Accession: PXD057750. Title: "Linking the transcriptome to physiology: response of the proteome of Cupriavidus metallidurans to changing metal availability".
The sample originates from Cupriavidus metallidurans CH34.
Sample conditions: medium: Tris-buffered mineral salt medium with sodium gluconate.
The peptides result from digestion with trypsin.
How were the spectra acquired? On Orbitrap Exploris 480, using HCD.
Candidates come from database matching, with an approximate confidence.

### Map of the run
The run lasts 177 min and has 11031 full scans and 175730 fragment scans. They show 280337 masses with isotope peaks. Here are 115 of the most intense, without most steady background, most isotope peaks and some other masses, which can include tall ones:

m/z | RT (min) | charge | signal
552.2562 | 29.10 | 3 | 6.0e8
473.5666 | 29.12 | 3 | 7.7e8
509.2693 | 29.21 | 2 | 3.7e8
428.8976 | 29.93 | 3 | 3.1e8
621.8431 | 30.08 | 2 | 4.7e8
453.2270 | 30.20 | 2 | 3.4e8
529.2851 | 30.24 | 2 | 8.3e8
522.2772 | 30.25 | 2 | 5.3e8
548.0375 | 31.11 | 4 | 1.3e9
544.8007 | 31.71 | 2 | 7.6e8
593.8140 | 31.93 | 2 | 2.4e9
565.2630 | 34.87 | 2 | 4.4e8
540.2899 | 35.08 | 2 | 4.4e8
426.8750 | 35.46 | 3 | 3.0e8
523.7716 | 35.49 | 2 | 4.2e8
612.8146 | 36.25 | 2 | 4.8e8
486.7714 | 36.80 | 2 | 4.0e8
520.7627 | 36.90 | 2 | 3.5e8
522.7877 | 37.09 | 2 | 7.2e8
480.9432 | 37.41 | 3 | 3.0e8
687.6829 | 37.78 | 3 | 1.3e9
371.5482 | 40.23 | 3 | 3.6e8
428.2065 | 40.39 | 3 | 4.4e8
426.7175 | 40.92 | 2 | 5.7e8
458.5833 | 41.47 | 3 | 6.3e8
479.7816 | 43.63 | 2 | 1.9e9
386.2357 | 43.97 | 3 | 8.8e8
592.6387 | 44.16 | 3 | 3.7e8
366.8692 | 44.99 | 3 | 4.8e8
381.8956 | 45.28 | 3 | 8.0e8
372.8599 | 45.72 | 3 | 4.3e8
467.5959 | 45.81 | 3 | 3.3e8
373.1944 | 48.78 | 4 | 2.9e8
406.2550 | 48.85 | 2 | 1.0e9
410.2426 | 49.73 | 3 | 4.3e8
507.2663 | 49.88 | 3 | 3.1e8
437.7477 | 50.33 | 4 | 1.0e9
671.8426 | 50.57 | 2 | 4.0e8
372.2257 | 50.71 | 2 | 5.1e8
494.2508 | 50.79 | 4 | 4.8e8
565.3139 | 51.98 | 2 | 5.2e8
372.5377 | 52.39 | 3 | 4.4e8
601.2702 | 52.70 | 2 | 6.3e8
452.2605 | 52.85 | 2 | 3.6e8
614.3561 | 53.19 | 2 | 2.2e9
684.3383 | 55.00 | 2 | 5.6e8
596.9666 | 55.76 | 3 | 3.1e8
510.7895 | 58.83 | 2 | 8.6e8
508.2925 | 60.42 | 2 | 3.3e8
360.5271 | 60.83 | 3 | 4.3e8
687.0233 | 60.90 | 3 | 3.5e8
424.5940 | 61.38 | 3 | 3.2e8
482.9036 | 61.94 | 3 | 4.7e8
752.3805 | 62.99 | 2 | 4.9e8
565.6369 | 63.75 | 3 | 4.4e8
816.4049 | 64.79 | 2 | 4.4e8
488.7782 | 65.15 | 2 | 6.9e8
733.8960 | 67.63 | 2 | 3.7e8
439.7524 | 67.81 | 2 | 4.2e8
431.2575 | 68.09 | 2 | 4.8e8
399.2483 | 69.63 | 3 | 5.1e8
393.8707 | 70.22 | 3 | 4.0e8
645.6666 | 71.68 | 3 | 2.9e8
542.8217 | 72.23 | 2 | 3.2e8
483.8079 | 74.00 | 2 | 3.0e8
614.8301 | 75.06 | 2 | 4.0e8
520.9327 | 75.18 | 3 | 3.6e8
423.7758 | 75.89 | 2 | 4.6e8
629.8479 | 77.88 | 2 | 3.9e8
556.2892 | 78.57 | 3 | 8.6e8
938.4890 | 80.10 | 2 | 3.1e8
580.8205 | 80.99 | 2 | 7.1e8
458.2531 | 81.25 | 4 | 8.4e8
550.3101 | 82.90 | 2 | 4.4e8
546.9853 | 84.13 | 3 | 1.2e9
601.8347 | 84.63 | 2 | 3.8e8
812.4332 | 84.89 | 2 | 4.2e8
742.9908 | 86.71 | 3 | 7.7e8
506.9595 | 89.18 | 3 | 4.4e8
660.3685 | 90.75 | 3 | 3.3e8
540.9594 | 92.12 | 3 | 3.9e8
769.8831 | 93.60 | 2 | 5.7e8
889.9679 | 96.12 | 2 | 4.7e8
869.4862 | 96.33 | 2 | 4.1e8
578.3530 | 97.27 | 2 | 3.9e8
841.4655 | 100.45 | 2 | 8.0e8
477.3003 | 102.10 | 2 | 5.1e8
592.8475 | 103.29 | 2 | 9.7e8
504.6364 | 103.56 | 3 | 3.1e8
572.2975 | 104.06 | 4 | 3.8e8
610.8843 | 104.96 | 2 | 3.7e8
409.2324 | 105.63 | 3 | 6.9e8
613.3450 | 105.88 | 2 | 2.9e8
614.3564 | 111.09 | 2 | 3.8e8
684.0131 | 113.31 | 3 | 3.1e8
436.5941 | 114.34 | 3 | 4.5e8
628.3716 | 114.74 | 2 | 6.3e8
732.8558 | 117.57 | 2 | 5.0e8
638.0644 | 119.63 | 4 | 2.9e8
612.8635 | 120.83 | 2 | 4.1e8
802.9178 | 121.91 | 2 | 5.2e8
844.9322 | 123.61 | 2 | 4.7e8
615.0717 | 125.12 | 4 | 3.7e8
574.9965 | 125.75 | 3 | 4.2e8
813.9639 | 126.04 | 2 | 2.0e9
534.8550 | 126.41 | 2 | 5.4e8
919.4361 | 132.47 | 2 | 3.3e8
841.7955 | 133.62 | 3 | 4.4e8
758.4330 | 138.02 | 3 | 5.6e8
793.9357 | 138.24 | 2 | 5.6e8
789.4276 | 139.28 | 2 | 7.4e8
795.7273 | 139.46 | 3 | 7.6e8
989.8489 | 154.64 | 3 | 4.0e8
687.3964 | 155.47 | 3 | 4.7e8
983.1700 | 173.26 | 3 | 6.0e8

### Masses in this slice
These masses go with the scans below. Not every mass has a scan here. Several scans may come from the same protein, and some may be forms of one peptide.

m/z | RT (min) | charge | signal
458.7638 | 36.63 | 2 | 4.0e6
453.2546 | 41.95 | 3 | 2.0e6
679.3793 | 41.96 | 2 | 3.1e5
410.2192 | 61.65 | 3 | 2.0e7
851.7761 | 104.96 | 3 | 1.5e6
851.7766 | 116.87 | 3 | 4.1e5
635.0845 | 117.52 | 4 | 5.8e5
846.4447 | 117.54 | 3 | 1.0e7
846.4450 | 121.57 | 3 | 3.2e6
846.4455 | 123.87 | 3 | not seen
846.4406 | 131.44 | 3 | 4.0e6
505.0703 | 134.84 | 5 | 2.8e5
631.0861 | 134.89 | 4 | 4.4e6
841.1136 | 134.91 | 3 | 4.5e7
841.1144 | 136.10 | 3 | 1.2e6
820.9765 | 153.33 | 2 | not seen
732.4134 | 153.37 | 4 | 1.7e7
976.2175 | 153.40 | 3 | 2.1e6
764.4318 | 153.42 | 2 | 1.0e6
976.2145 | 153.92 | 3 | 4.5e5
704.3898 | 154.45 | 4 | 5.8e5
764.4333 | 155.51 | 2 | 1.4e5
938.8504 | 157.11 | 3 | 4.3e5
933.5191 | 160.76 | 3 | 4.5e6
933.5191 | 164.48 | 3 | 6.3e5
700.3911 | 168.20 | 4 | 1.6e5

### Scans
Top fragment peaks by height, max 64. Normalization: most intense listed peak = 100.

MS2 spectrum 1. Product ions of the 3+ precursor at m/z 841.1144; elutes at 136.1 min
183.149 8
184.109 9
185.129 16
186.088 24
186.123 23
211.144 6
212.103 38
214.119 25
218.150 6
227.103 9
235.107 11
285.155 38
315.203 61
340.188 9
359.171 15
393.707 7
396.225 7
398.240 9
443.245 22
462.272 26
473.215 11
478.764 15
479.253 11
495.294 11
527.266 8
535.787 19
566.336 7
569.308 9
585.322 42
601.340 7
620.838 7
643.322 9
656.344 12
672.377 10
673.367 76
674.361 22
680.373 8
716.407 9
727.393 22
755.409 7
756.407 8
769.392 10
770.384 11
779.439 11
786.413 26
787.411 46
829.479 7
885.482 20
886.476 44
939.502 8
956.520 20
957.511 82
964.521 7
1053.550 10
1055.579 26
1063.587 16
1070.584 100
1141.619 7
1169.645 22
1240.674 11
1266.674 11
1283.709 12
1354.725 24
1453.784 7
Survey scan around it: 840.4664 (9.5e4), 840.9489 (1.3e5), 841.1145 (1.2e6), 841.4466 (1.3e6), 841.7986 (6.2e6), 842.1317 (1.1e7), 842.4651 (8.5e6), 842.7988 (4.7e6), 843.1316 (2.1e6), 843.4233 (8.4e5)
Ion assignments:
716.41,y6
829.48,y7
1055.58,y9
1169.65,y10
585.32,y10^2
1266.67,y11
656.34,b6
755.41,b7
479.25,b9^2
1070.58,b10
535.79,b10^2
1141.62,b11
1053.55,b10-17
340.19,internal-PEI
396.23,internal-LANP
Shortlist:
* MADKPLVMALANPNPEIMPELVK | 0.90
Looks chimeric with: DFKPIANVANVANVIAVNPNFPAK/3 at m/z 841.80, with y2 218.15, y3 315.20, y4 462.27, b5 601.34, b6 672.38, y6 673.37, b7 786.41, y7 787.41, b8 885.48, y8 886.48, b9 956.52, b12 1240.67, y12 1283.71, b13 1354.73, b14 1453.78

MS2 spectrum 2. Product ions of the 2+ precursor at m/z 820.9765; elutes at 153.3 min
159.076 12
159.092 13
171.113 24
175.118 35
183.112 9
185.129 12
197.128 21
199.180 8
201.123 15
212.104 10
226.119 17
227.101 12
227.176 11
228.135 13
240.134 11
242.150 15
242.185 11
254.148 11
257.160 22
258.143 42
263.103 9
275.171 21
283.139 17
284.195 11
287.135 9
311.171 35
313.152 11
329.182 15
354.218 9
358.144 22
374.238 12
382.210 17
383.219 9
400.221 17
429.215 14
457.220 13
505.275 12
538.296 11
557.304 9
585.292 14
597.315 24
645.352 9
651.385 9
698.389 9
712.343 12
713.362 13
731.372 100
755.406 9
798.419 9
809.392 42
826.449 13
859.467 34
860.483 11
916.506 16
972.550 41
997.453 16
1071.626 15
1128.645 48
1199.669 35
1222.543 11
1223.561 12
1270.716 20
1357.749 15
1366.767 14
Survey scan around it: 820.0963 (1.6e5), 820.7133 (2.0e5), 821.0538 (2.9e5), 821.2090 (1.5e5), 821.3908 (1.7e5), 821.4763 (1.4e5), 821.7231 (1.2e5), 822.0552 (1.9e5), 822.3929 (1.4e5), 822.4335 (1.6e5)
Ion assignments:
275.17,y2
374.24,y3
505.28,y4
731.37,y6
859.47,y7
972.55,y8
1071.63,y9
1128.65,y10
1199.67,y11
1270.72,y12
1357.75,y13
171.11,b2
284.20,b3
1366.77,b14
257.16,y2-18
258.14,y2-17
713.36,y6-18
651.39,b8-18
159.08,internal-SA
183.11,internal-LS-18
201.12,internal-LS
227.10,internal-PE
228.14,internal-VQ
242.19,internal-LK
287.14,internal-SAAG
329.18,internal-GLSA
358.14,internal-PEM
Shortlist:
* LGLSAAGVLKPEMVQK | 0.99

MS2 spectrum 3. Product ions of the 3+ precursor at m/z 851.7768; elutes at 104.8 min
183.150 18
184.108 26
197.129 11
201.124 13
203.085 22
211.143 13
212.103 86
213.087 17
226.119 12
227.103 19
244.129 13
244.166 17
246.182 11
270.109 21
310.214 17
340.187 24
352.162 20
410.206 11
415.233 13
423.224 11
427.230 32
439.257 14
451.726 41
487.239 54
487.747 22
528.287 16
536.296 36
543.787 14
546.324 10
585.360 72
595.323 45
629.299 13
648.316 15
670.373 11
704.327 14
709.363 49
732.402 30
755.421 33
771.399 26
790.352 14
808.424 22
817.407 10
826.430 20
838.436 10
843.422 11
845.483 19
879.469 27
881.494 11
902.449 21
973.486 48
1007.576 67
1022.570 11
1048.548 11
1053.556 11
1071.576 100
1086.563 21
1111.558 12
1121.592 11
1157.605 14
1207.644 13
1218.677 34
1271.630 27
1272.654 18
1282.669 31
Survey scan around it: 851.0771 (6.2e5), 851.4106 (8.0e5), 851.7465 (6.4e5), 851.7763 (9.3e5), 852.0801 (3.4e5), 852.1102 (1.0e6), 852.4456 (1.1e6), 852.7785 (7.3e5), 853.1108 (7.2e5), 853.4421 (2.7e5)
Ion assignments:
246.18,y2
585.36,y5
732.40,y6
845.48,y7
1071.58,y9
536.30,y9^2
1282.67,y11
826.43,y15^2
203.09,b2
755.42,b7
902.45,b8
451.73,b8^2
973.49,b9
487.24,b9^2
1086.56,b10
543.79,b10^2
1157.61,b11
1271.63,b12
1007.58,y9-64
1053.56,y9-18
1218.68,y11-64
1022.57,b10-64
1207.64,b12-64
183.15,internal-PL-28
184.11,internal-NP-28
211.14,internal-PL
212.10,internal-NP
227.10,internal-PE
244.13,internal-DK
310.21,internal-PLV
340.19,internal-PEI
439.26,internal-PELV
528.29,internal-PLVM[Oxidation]A
Shortlist:
* MADKPLVM[Oxidation]ALANPNPEIM[Oxidation]PELVK | 0.95

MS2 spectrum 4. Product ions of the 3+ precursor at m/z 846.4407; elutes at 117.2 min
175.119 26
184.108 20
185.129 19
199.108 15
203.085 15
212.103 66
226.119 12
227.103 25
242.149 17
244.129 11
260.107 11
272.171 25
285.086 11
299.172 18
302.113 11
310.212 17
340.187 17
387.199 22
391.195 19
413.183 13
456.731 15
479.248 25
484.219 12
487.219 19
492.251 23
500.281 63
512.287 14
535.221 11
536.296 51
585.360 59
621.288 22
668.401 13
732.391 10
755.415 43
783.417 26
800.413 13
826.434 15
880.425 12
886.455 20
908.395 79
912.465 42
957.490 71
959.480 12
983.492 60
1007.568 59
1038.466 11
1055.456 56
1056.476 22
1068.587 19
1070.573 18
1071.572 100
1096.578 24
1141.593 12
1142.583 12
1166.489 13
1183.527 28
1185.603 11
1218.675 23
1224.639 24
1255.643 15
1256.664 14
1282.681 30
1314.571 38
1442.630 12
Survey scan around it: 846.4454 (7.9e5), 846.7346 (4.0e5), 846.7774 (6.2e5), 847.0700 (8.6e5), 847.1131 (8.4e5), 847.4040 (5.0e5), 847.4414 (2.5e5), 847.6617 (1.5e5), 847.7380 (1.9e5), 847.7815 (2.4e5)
Compared with scan 3, this peptide measures about 16.01 Da lighter. Shared peaks include that scan's b2, b7, y5, y6, y9, y9^2, y11 and y15^2. Moved by the same mass: scan 3's b8 to 886.46, b9 to 957.49, b10 to 1070.57, b11 to 1141.59, b12 to 1255.64.
Ion assignments:
585.36,y5
732.39,y6
1071.57,y9
536.30,y9^2
1185.60,y10
1282.68,y11
826.43,y15^2
203.09,b2
755.42,b7
886.46,b8
957.49,b9
479.25,b9^2
1070.57,b10
1141.59,b11
1255.64,b12
668.40,y6-64
1218.68,y11-64
299.17,internal-LAN
310.21,internal-PLV
340.19,internal-PEI
487.22,internal-PEIM[Oxidation]
512.29,internal-PLVMA
Shortlist:
* MADKPLVMALANPNPEIM[Oxidation]PELVK | 0.99

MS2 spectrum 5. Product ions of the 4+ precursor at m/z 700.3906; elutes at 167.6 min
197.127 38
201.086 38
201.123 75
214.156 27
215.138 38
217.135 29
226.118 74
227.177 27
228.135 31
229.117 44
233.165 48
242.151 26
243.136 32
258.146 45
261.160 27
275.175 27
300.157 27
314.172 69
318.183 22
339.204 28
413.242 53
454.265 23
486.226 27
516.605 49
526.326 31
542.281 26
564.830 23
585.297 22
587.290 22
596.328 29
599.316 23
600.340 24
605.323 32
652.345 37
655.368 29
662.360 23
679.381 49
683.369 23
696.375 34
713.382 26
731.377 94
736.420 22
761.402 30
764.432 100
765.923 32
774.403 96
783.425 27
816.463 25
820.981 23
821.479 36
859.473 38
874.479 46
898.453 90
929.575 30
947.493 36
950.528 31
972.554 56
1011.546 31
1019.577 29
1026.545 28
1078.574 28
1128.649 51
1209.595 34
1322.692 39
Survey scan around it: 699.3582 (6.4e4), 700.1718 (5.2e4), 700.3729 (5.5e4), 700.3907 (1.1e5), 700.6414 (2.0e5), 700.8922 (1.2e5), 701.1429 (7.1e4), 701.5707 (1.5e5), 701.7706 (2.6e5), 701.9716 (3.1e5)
Relative to scan 2, the neutral mass is about 1157.59 Da heavier. Shared peaks include scan 2's y2, y6, y7, y8 and y10.
Ion assignments:
275.18,y2
731.38,y6
859.47,y7
972.55,y8
1128.65,y10
564.83,y10^2
600.34,y11^2
679.38,y13^2
764.43,y15^2
820.98,y16^2
314.17,b3
413.24,b4
526.33,b5
655.37,b6
783.43,b8
898.45,b9
1011.55,b10
258.15,y2-17
228.14,internal-AGV
300.16,internal-AEV
318.18,internal-FLG
821.48,y16^2 M+1
Shortlist:
* LAEVIEGADIFLGLSAAGVLKPEMVQK | 0.99

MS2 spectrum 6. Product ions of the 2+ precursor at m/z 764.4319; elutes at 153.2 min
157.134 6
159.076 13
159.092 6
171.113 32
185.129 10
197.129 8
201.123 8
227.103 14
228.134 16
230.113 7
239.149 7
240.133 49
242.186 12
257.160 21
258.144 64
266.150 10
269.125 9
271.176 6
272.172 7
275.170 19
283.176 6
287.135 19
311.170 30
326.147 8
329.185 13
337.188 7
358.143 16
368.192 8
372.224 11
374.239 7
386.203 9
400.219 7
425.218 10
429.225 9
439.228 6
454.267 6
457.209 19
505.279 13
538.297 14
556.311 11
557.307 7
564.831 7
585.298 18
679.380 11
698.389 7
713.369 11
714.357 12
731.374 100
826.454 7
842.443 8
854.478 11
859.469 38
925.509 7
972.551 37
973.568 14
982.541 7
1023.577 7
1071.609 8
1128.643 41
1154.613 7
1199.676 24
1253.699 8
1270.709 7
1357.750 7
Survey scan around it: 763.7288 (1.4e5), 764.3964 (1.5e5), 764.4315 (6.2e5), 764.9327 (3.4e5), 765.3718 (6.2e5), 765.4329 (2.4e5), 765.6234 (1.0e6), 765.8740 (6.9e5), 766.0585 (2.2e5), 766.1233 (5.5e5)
Relative to scan 2, this peptide measures about 113.09 Da lighter. Recurring here: scan 2's y6, y7, y8, y9, y10, y11, y12 and y13. Shifted by that mass: scan 2's b3 to 171.11 (b2 here), b14 to 1253.70 (b13 here).
Ion assignments:
275.17,y2
374.24,y3
505.28,y4
731.37,y6
859.47,y7
972.55,y8
1071.61,y9
1128.64,y10
564.83,y10^2
1199.68,y11
1270.71,y12
1357.75,y13
679.38,y13^2
171.11,b2
258.14,b3
329.19,b4
400.22,b5
556.31,b7
1023.58,b11
1154.61,b12
1253.70,b13
257.16,y2-18
713.37,y6-18
714.36,y6-17
842.44,y7-17
240.13,b3-18
311.17,b4-18
439.23,b6-18
538.30,b7-18
372.22,a5
159.08,internal-SA
201.12,internal-LS
227.10,internal-PE
228.13,internal-VQ
230.11,internal-SAA
242.19,internal-LK
287.14,internal-SAAG
358.14,internal-PEM
457.21,internal-PEMV
Shortlist:
* GLSAAGVLKPEMVQK | 0.99

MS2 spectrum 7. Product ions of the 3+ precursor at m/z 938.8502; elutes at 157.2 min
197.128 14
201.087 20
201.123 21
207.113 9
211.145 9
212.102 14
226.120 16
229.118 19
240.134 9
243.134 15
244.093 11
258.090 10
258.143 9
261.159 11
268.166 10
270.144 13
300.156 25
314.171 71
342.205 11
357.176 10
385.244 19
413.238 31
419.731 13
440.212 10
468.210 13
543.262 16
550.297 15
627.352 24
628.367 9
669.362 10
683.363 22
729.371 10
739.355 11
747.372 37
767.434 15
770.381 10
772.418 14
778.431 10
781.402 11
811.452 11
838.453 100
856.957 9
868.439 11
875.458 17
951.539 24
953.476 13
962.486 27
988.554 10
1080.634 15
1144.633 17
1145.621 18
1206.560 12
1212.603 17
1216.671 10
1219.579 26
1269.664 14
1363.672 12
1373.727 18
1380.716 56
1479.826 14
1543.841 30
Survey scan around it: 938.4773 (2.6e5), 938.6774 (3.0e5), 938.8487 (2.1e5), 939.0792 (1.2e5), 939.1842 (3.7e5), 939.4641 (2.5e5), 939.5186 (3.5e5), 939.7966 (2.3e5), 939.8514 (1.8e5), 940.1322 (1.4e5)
Relative to scan 5, the neutral mass is about 16.00 Da heavier. Shared peaks include scan 5's b3 and b4. Moved by the same mass, divided by the ion's charge: scan 5's y6 to 747.37, y7 to 875.46, y8 to 988.55, y10 to 1144.63, y15^2 to 772.42.
Ion assignments:
747.37,y6
875.46,y7
988.55,y8
1144.63,y10
1373.73,y13
1543.84,y15
772.42,y15^2
314.17,b3
413.24,b4
258.14,y2-17
683.36,y6-64
729.37,y6-18
1080.63,y10-64
1269.66,y12-17
385.24,a4
244.09,internal-GAD
300.16,internal-AEV
357.18,internal-GADI
Shortlist:
* LAEVIEGADIFLGLSAAGVLKPEM[Oxidation]VQK | 0.90

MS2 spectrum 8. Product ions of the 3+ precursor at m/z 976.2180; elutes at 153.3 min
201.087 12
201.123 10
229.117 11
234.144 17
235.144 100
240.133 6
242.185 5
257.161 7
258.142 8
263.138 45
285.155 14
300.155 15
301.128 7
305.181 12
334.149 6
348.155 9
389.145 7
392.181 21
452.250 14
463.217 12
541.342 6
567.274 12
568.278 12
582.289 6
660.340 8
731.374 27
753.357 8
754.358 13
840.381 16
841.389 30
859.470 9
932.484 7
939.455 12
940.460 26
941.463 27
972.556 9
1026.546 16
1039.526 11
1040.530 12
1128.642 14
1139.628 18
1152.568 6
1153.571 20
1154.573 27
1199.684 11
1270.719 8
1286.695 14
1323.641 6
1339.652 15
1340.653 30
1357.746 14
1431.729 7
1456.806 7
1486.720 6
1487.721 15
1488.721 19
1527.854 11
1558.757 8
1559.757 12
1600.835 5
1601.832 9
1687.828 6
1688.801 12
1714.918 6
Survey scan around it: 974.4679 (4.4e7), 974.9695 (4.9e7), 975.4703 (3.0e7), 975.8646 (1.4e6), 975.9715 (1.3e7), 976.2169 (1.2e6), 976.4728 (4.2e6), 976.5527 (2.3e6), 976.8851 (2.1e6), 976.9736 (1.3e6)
Relative to scan 5, this peptide measures about 128.10 Da heavier. Recurring here: that scan's y6, y7, y8 and y10. Moved by the same mass: scan 5's b9 to 1026.55 (b10 here), b10 to 1139.63 (b11 here).
Ion assignments:
731.37,y6
859.47,y7
972.56,y8
1128.64,y10
1199.68,y11
1270.72,y12
1357.75,y13
1527.85,y15
242.19,b2
1026.55,b10
1139.63,b11
1286.70,b12
1456.81,b14
257.16,y2-18
258.14,y2-17
Shortlist:
* KLAEVIEGADIFLGLSAAGVLKPEMVQK | 0.99

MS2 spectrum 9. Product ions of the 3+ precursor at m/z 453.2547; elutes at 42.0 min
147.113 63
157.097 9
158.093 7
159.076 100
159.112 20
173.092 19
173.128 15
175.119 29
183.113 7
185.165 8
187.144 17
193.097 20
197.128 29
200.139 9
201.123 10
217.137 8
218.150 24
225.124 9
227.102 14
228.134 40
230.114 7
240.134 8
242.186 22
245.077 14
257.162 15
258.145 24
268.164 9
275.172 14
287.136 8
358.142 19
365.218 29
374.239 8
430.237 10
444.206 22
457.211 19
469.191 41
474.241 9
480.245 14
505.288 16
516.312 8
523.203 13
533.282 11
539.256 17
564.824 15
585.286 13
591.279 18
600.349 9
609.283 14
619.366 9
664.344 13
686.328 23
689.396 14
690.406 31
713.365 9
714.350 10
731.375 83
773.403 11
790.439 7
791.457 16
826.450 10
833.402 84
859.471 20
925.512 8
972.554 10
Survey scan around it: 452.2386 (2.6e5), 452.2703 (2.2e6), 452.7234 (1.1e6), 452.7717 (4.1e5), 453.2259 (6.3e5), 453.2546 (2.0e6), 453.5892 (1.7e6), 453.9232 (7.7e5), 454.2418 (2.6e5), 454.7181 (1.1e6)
Compared with scan 6, the neutral mass is about 170.11 Da lighter. Shared peaks include that scan's y2, y3, y4, y6, y7, y8 and y10^2. Shifted by that mass: scan 6's b4 to 159.08 (b2 here), b5 to 230.11 (b3 here).
Ion assignments:
147.11,y1
275.17,y2
374.24,y3
505.29,y4
731.38,y6
859.47,y7
430.24,y7^2
972.55,y8
564.82,y10^2
600.35,y11^2
159.08,b2
230.11,b3
287.14,b4
257.16,y2-18
258.15,y2-17
713.37,y6-18
714.35,y6-17
533.28,b11-18^2
228.13,internal-AGV
358.14,internal-PEM
457.21,internal-PEMV
Shortlist:
* SAAGVLKPEMVQK | 0.99

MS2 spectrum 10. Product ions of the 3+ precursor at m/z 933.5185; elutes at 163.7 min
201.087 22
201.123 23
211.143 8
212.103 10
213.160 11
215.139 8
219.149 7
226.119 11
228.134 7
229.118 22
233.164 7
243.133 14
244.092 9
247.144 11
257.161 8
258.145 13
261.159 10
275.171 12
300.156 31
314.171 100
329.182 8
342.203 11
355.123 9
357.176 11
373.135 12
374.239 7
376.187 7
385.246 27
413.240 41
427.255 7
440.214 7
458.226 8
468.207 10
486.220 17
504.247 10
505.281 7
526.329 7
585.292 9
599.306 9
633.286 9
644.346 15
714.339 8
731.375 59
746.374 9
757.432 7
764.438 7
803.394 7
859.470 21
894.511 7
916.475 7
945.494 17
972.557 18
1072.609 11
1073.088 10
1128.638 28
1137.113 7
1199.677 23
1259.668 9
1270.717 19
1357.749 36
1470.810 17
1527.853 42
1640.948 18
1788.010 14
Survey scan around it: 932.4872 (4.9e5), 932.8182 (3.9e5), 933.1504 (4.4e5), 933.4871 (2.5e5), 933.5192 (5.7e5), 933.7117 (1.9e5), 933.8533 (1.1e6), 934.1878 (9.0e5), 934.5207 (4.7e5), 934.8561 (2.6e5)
Same neutral mass as scan 5, at another charge, but 4 min earlier. Shared peaks include that scan's b4, b5, y2, y6, y7, y8, y10 and y15^2.
Ion assignments:
275.17,y2
374.24,y3
505.28,y4
731.38,y6
859.47,y7
972.56,y8
1128.64,y10
1199.68,y11
1270.72,y12
1357.75,y13
1527.85,y15
764.44,y15^2
1640.95,y16
1788.01,y17
894.51,y17^2
1137.11,y22^2
314.17,b3
413.24,b4
526.33,b5
257.16,y2-18
258.15,y2-17
385.25,a4
201.12,internal-LS
213.16,internal-VI
215.14,internal-IE-28
228.13,internal-VQ
229.12,internal-EV
233.16,internal-IF-28
243.13,internal-IE
244.09,internal-GAD
261.16,internal-IF
300.16,internal-AEV
329.18,internal-GLSA
342.20,internal-EVI
357.18,internal-GADI
373.14,internal-EGAD
376.19,internal-DIF
Shortlist:
* LAEVIEGADIFLGLSAAGVLKPEMVQK | 0.98
Looks chimeric with: AEFGVNSPNSPILPGAWLGMLGGGQLGR/3 at m/z 932.48, with b2 201.09, b5 504.25, y7 644.35, y8 757.43, y10 945.49

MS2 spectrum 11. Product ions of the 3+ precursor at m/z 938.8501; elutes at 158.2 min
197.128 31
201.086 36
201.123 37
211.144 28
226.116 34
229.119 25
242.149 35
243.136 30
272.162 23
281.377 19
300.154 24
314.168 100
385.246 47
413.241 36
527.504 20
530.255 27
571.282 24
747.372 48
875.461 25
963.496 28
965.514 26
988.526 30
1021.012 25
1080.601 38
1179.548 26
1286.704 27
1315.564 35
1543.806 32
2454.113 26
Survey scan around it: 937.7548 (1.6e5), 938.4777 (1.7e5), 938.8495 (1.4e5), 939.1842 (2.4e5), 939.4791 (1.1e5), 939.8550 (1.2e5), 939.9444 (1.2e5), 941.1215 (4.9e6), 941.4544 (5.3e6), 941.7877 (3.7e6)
The same precursor as scan 7. The peaks in common include scan 7's b3, b4, y6 and y7.
Ion assignments:
747.37,y6
875.46,y7
1286.70,y12
1080.60,y21^2
314.17,b3
413.24,b4
385.25,a4
272.16,internal-LSA
300.15,internal-AEV
Shortlist:
* LAEVIEGADIFLGLSAAGVLKPEM[Oxidation]VQK | 0.60
* something unlisted | 0.40

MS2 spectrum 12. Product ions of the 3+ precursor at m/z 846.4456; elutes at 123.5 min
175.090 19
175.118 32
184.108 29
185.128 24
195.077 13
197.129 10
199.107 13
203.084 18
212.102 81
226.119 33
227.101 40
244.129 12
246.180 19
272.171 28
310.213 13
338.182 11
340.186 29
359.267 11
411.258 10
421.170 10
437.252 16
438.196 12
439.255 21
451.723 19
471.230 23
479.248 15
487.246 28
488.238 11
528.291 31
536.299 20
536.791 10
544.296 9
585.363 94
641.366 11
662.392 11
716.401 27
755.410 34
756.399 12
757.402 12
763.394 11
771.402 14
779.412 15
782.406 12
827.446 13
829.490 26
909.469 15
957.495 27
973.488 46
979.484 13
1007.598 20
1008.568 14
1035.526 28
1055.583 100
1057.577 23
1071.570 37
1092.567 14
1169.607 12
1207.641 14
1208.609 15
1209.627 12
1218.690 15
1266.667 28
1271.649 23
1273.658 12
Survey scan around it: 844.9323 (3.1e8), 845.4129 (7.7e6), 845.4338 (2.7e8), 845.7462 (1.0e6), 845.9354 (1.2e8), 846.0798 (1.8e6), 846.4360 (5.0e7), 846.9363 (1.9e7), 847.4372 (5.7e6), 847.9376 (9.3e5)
The same precursor as scan 4, but 6 min later. A modification may sit on another residue here, which would move the fragments between the two sites. Shared peaks include scan 4's b2, b7 and y5.
Ion assignments:
246.18,y2
359.27,y3
585.36,y5
716.40,y6
829.49,y7
1055.58,y9
528.29,y9^2
1169.61,y10
1266.67,y11
203.08,b2
755.41,b7
451.72,b8^2
973.49,b9
487.25,b9^2
1271.65,b12
175.09,a2
310.21,internal-PLV
340.19,internal-PEI
438.20,internal-PNPE
439.26,internal-PELV
471.23,internal-PEIM
641.37,internal-PLVM[Oxidation]AL
Shortlist:
* MADKPLVM[Oxidation]ALANPNPEIMPELVK | 0.98

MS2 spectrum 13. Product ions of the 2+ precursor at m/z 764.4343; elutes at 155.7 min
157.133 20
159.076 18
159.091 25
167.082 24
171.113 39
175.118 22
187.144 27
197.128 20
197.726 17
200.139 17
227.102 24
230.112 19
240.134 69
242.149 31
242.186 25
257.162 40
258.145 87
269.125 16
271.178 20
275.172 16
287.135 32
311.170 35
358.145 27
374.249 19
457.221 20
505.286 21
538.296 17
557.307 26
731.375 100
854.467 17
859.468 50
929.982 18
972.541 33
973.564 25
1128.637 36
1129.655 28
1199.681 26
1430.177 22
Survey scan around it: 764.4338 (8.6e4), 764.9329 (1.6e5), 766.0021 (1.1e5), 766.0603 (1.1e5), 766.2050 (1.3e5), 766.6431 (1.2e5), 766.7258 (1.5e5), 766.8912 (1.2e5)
Same precursor as scan 6, but 2 min later. The peaks in common include that scan's b3, y2, y4, y6, y7, y8, y10 and y11.
Ion assignments:
275.17,y2
505.29,y4
731.38,y6
859.47,y7
972.54,y8
1128.64,y10
1199.68,y11
171.11,b2
258.15,b3
257.16,y2-18
240.13,b3-18
311.17,b4-18
538.30,b7-18
159.08,internal-SA
227.10,internal-PE
230.11,internal-SAA
242.19,internal-LK
287.14,internal-SAAG
358.15,internal-PEM
Shortlist:
* GLSAAGVLKPEMVQK | 0.99

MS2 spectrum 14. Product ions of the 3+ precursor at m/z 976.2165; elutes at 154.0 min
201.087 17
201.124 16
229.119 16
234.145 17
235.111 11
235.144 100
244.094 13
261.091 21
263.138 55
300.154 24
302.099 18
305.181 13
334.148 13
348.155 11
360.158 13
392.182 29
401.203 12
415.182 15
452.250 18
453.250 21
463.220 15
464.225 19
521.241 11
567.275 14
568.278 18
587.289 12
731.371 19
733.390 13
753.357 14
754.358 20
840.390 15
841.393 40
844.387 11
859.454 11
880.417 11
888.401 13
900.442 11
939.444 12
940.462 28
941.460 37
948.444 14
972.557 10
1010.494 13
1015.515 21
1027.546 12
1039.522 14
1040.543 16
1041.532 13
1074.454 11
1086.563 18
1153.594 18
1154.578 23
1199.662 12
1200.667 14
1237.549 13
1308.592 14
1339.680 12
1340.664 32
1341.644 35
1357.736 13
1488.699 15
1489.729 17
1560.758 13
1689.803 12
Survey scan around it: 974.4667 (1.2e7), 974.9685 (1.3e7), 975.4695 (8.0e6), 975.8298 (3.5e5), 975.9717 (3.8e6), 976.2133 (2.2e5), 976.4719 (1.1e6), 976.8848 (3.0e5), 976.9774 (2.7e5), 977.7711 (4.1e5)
Same precursor as scan 8. The peaks in common include that scan's y6, y7, y8, y11 and y13.
Ion assignments:
731.37,y6
859.45,y7
972.56,y8
1199.66,y11
1357.74,y13
1200.67,y11 M+1
Shortlist:
* KLAEVIEGADIFLGLSAAGVLKPEMVQK | 0.60
* something unlisted | 0.40

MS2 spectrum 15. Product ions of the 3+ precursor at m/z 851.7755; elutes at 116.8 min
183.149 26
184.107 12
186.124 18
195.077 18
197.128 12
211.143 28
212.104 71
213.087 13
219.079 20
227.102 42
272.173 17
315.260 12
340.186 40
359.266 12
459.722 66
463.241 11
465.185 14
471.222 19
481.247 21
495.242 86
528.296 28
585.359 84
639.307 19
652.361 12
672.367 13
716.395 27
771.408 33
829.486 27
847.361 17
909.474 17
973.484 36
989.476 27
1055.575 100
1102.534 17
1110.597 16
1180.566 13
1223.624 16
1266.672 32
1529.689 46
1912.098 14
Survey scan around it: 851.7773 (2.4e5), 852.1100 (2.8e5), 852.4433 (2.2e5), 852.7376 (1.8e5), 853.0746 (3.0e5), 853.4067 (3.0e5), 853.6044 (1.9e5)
Against scan 12, this peptide measures about 15.99 Da heavier. Shared peaks include scan 12's y3, y5, y6, y7, y9, y9^2 and y11. Shifted by that mass, divided by the ion's charge: scan 12's b2 to 219.08, b7 to 771.41, b8^2 to 459.72, b9 to 989.48, b9^2 to 495.24.
Ion assignments:
359.27,y3
585.36,y5
716.40,y6
829.49,y7
1055.58,y9
528.30,y9^2
1266.67,y11
1110.60,y20^2
219.08,b2
771.41,b7
459.72,b8^2
989.48,b9
495.24,b9^2
183.15,internal-PL-28
184.11,internal-NP-28
211.14,internal-PL
212.10,internal-NP
227.10,internal-PE
340.19,internal-PEI
Shortlist:
* M[Oxidation]ADKPLVM[Oxidation]ALANPNPEIMPELVK | 0.99

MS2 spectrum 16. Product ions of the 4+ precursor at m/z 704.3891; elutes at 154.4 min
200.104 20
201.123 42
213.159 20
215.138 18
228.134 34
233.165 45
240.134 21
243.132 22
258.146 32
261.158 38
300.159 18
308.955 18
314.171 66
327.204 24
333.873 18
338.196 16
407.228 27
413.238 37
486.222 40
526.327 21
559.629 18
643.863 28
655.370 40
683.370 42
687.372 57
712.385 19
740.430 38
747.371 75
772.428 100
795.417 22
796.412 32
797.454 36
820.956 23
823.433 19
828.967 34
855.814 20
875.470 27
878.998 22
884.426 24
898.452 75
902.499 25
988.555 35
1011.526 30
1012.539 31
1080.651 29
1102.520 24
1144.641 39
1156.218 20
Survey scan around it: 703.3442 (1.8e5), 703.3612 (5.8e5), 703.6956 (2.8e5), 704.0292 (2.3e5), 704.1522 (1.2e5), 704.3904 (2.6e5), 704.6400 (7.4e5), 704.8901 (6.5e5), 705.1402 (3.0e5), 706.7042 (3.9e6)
Same neutral mass as scan 7, in a different charge state, but 3 min earlier. Recurring here: that scan's b3, b4, y6, y7, y8, y10 and y15^2.
Ion assignments:
747.37,y6
875.47,y7
988.56,y8
1144.64,y10
643.86,y12^2
687.37,y13^2
772.43,y15^2
828.97,y16^2
902.50,y17^2
314.17,b3
413.24,b4
526.33,b5
655.37,b6
712.39,b7
898.45,b9
1011.53,b10
258.15,y2-17
683.37,y6-64
740.43,y15-64^2
200.10,internal-AAG
201.12,internal-LS
213.16,internal-VI
215.14,internal-IE-28
228.13,internal-VQ
233.17,internal-IF-28
243.13,internal-IE
261.16,internal-IF
Shortlist:
* LAEVIEGADIFLGLSAAGVLKPEM[Oxidation]VQK | 0.99

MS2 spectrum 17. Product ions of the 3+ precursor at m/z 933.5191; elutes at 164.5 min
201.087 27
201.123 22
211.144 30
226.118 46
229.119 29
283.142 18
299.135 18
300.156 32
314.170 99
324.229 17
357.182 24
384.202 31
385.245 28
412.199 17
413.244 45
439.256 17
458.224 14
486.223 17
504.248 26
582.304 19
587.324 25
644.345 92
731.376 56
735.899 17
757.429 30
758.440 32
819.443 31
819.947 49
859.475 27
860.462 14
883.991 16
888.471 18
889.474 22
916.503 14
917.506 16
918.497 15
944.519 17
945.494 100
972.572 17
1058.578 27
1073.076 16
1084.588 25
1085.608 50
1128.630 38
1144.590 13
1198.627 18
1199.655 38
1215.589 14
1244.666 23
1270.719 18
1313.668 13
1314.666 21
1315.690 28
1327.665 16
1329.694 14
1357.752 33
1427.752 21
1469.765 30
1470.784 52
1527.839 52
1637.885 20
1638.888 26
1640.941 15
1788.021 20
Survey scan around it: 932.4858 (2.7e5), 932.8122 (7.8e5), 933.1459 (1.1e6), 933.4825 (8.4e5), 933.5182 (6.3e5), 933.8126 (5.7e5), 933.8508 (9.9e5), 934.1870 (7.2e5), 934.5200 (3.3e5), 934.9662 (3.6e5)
The same precursor as scan 10. Shared peaks include scan 10's y7, y8, y10, y12, y13, y15, y16 and y17.
Ion assignments:
731.38,y6
859.48,y7
972.57,y8
1128.63,y10
1270.72,y12
1357.75,y13
1527.84,y15
1640.94,y16
1788.02,y17
314.17,b3
413.24,b4
357.18,y6-18^2
385.25,a4
300.16,internal-AEV
Shortlist:
* LAEVIEGADIFLGLSAAGVLKPEMVQK | 0.90
Looks chimeric with: AEFGVNSPNSPILPGAWLGMLGGGQLGR/3 at m/z 932.48, with b2 201.09, b5 504.25, y6 587.32, y7 644.35, y8 757.43, y9 888.47, y10 945.49, y11 1058.58, y13 1315.69, y15 1469.77

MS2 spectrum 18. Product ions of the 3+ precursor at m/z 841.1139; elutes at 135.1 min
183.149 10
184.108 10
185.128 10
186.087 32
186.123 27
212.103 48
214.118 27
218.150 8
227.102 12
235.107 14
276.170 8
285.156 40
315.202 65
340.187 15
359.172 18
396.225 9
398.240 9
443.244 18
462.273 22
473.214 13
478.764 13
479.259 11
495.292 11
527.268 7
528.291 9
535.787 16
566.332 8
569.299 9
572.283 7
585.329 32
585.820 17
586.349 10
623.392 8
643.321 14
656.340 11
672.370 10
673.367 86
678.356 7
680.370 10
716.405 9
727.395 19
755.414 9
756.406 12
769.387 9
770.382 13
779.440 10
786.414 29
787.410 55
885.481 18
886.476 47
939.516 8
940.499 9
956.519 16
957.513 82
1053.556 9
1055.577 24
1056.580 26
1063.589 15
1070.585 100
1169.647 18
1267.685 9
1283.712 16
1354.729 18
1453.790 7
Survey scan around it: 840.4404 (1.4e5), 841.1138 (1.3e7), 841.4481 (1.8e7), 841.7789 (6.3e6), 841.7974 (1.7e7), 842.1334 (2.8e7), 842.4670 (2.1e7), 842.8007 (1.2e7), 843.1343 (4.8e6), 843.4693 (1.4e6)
Same precursor as scan 1. The peaks in common include scan 1's b6, b7, b10, b10^2, y6, y9 and y10.
Ion assignments:
716.41,y6
1055.58,y9
528.29,y9^2
1169.65,y10
656.34,b6
755.41,b7
1070.59,b10
535.79,b10^2
940.50,y8-18
1053.56,b10-17
527.27,b10-17^2
1056.58,y9 M+1
Shortlist:
* MADKPLVMALANPNPEIMPELVK | 0.90
Looks chimeric with: DFKPIANVANVANVIAVNPNFPAK/3 at m/z 841.80, with y2 218.15, y3 315.20, y4 462.27, b6 672.37, y6 673.37, b7 786.41, y7 787.41, b8 885.48, y8 886.48, b9 956.52, y9 957.51, y12 1283.71

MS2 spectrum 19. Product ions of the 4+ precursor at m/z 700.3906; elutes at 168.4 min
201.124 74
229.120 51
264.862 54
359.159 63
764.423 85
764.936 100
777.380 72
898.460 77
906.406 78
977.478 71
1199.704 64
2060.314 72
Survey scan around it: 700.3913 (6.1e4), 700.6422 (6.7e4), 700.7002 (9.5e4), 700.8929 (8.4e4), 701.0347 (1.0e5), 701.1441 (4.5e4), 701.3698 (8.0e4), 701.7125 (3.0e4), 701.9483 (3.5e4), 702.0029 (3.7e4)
Ion assignments:
1199.70,y11
764.42,y15^2
898.46,b9
Shortlist:
* LAEVIEGADIFLGLSAAGVLKPEMVQK | 0.60
* something unlisted | 0.40

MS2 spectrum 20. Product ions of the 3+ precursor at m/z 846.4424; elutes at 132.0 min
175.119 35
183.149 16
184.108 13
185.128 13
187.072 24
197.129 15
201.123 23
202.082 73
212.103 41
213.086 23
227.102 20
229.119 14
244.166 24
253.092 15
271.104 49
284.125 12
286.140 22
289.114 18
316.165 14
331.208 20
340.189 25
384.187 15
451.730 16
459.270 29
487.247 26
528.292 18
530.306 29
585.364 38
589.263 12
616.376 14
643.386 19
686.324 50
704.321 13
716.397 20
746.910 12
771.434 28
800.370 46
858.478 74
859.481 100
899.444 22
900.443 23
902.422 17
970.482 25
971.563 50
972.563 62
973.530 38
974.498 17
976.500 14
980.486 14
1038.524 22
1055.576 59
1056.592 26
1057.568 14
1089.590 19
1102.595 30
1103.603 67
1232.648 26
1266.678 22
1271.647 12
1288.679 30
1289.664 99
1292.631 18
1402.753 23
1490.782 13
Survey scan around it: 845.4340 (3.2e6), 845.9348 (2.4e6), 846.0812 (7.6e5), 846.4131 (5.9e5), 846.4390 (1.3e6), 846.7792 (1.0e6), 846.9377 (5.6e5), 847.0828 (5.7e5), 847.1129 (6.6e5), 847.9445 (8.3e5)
Same precursor as scan 12, but 9 min later. The peaks in common include that scan's b8^2, b9^2, b12, y5, y6, y9, y9^2 and y11.
Ion assignments:
585.36,y5
716.40,y6
1055.58,y9
528.29,y9^2
1266.68,y11
451.73,b8^2
487.25,b9^2
1271.65,b12
Shortlist:
* MADKPLVM[Oxidation]ALANPNPEIMPELVK | 0.80
* M[Oxidation]ADKPLVMALANPNPEIMPELVK | 0.05
Looks chimeric with: AAPDGYTIGISTVSTMAVNPAC[Carbamidomethyl]NPK/3 at m/z 845.75, with y2 244.17, y6 686.32, y7 800.37, y8 899.44, y9 970.48

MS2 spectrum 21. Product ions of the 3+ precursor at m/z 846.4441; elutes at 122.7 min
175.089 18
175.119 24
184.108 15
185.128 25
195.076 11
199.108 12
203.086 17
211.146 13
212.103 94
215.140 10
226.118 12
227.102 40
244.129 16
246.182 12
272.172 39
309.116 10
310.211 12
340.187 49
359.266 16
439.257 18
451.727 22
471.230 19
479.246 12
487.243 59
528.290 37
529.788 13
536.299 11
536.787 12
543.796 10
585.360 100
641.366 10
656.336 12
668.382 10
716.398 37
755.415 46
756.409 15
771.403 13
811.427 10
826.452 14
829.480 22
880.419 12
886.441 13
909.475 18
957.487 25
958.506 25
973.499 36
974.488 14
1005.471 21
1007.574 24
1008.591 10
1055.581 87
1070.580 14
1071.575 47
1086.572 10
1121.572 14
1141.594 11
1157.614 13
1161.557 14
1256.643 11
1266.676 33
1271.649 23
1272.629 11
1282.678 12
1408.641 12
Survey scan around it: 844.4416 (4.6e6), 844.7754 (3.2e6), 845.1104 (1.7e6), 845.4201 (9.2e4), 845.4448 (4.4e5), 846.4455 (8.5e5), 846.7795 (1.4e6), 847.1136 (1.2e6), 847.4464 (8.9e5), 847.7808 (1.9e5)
Same precursor as scan 12. Shared peaks include that scan's y2, y3, y5, y6, y7, y9, y9^2 and y11.
Ion assignments:
246.18,y2
359.27,y3
585.36,y5
716.40,y6
829.48,y7
1055.58,y9
528.29,y9^2
1266.68,y11
203.09,b2
656.34,b6
755.42,b7
451.73,b8^2
973.50,b9
487.24,b9^2
1086.57,b10
543.80,b10^2
1157.61,b11
1271.65,b12
175.09,a2
184.11,internal-NP-28
185.13,internal-AL
199.11,internal-PE-28
211.15,internal-PL
212.10,internal-NP
227.10,internal-PE
244.13,internal-DK
310.21,internal-PLV
340.19,internal-PEI
439.26,internal-PELV
471.23,internal-PEIM
641.37,internal-PLVM[Oxidation]AL
Shortlist:
* MADKPLVM[Oxidation]ALANPNPEIMPELVK | 0.99

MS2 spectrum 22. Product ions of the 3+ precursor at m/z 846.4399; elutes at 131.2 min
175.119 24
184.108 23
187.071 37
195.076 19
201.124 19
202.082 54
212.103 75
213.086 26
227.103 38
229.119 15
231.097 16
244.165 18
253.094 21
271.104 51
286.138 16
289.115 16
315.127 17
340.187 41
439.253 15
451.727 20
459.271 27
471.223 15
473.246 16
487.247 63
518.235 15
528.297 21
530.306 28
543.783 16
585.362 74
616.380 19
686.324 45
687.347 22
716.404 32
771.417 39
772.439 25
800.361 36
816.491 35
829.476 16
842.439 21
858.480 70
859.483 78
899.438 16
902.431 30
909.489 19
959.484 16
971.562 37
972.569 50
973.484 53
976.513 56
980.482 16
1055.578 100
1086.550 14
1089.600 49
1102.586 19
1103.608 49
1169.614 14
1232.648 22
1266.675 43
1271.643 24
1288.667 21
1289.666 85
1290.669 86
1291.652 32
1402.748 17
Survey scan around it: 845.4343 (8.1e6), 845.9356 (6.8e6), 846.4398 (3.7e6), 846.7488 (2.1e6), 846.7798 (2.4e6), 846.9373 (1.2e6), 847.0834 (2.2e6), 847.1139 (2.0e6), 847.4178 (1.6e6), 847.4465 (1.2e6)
The same precursor as scan 21, but 9 min later. A modification may sit on another residue here, which would move the fragments between the two sites. Shared peaks include scan 21's b10^2, b12, y5, y6, y7, y9, y9^2 and y11.
Ion assignments:
585.36,y5
716.40,y6
829.48,y7
1055.58,y9
528.30,y9^2
1169.61,y10
1266.68,y11
771.42,b7
902.43,b8
451.73,b8^2
973.48,b9
487.25,b9^2
1086.55,b10
543.78,b10^2
1271.64,b12
909.49,b9-64
340.19,internal-PEI
439.25,internal-PELV
Shortlist:
* M[Oxidation]ADKPLVMALANPNPEIMPELVK | 0.75
* MADKPLVM[Oxidation]ALANPNPEIMPELVK | 0.15
Looks chimeric with: AAPDGYTIGISTVSTMAVNPAC[Carbamidomethyl]NPK/3 at m/z 845.74, with y2 244.17, y4 518.24, y6 686.32, y8 899.44, b10 959.48

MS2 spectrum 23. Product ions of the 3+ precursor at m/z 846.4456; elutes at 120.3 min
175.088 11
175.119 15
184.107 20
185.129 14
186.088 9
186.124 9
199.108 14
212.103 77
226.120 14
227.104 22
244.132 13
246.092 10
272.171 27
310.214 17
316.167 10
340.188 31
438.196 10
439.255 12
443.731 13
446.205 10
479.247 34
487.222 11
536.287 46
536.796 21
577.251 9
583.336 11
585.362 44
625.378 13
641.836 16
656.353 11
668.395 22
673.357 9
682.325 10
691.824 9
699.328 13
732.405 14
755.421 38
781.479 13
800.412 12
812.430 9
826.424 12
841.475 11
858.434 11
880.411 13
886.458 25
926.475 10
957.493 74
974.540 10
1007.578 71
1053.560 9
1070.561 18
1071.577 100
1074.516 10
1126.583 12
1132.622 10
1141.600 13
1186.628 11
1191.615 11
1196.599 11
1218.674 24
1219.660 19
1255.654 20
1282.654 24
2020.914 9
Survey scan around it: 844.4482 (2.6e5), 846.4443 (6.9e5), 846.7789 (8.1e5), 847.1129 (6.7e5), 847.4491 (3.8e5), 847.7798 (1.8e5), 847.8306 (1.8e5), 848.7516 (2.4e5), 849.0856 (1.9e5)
Same precursor as scan 4, but 3 min later. Shared peaks include scan 4's b11, b12, y5, y6, y9, y9^2, y11 and y15^2.
Ion assignments:
585.36,y5
732.41,y6
974.54,y8
1071.58,y9
536.29,y9^2
1282.65,y11
641.84,y11^2
826.42,y15^2
446.21,b4
656.35,b6
755.42,b7
886.46,b8
443.73,b8^2
957.49,b9
479.25,b9^2
1070.56,b10
1141.60,b11
1255.65,b12
668.40,y6-64
781.48,y7-64
1007.58,y9-64
1218.67,y11-64
1053.56,b10-17
175.09,a2
184.11,internal-NP-28
185.13,internal-AL
186.09,internal-AN
199.11,internal-PE-28
212.10,internal-NP
227.10,internal-PE
310.21,internal-PLV
316.17,internal-MAL
340.19,internal-PEI
438.20,internal-PNPE
439.26,internal-PELV
487.22,internal-PEIM[Oxidation]
625.38,internal-PLVMAL
Shortlist:
* MADKPLVMALANPNPEIM[Oxidation]PELVK | 0.99

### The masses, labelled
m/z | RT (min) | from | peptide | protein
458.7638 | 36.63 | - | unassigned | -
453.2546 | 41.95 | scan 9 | SAAGVLKPEMVQK | maeB1
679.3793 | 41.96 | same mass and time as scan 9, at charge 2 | SAAGVLKPEMVQK | maeB1
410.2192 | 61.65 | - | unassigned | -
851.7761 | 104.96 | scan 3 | MADKPLVM[Oxidation]ALANPNPEIM[Oxidation]PELVK | maeB1
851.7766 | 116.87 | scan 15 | M[Oxidation]ADKPLVM[Oxidation]ALANPNPEIMPELVK | maeB1
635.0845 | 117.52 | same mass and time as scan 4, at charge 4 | MADKPLVMALANPNPEIM[Oxidation]PELVK | maeB1
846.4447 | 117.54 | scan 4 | MADKPLVMALANPNPEIM[Oxidation]PELVK | maeB1
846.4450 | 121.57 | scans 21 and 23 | MADKPLVMALANPNPEIM[Oxidation]PELVK | maeB1
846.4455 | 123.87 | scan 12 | MADKPLVM[Oxidation]ALANPNPEIMPELVK | maeB1
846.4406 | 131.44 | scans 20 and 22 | MADKPLVM[Oxidation]ALANPNPEIMPELVK (site uncertain) | maeB1
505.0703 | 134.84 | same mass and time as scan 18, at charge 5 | MADKPLVMALANPNPEIMPELVK | maeB1
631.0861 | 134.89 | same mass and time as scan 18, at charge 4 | MADKPLVMALANPNPEIMPELVK | maeB1
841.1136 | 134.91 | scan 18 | MADKPLVMALANPNPEIMPELVK | maeB1
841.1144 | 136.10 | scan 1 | MADKPLVMALANPNPEIMPELVK | maeB1
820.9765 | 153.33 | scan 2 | LGLSAAGVLKPEMVQK | maeB1
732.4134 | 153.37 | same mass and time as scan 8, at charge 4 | KLAEVIEGADIFLGLSAAGVLKPEMVQK | maeB1
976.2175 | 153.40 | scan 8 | KLAEVIEGADIFLGLSAAGVLKPEMVQK | maeB1
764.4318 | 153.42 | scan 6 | GLSAAGVLKPEMVQK | maeB1
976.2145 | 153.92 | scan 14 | KLAEVIEGADIFLGLSAAGVLKPEMVQK (uncertain) | maeB1, if the peptide is right
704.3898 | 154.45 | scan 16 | LAEVIEGADIFLGLSAAGVLKPEM[Oxidation]VQK | maeB1
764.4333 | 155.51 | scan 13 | GLSAAGVLKPEMVQK | maeB1
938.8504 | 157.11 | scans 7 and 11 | LAEVIEGADIFLGLSAAGVLKPEM[Oxidation]VQK | maeB1
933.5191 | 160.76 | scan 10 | LAEVIEGADIFLGLSAAGVLKPEMVQK | maeB1
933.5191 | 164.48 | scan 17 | LAEVIEGADIFLGLSAAGVLKPEMVQK | maeB1
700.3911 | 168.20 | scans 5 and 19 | LAEVIEGADIFLGLSAAGVLKPEMVQK | maeB1

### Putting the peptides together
- Scans 1, 2, 3, 4, 5, 6, 7, 8, 9, 10, 12, 13, 15, 16, 17, 18, 20, 21, 22 and 23: 6 peptides of Fused malic enzyme oxidoreductase phosphotransacetylase (maeB1, Q1LIV8). These scans cover residues 351-401 of its 861 residues. Scans 11, 14 and 19 may belong here too.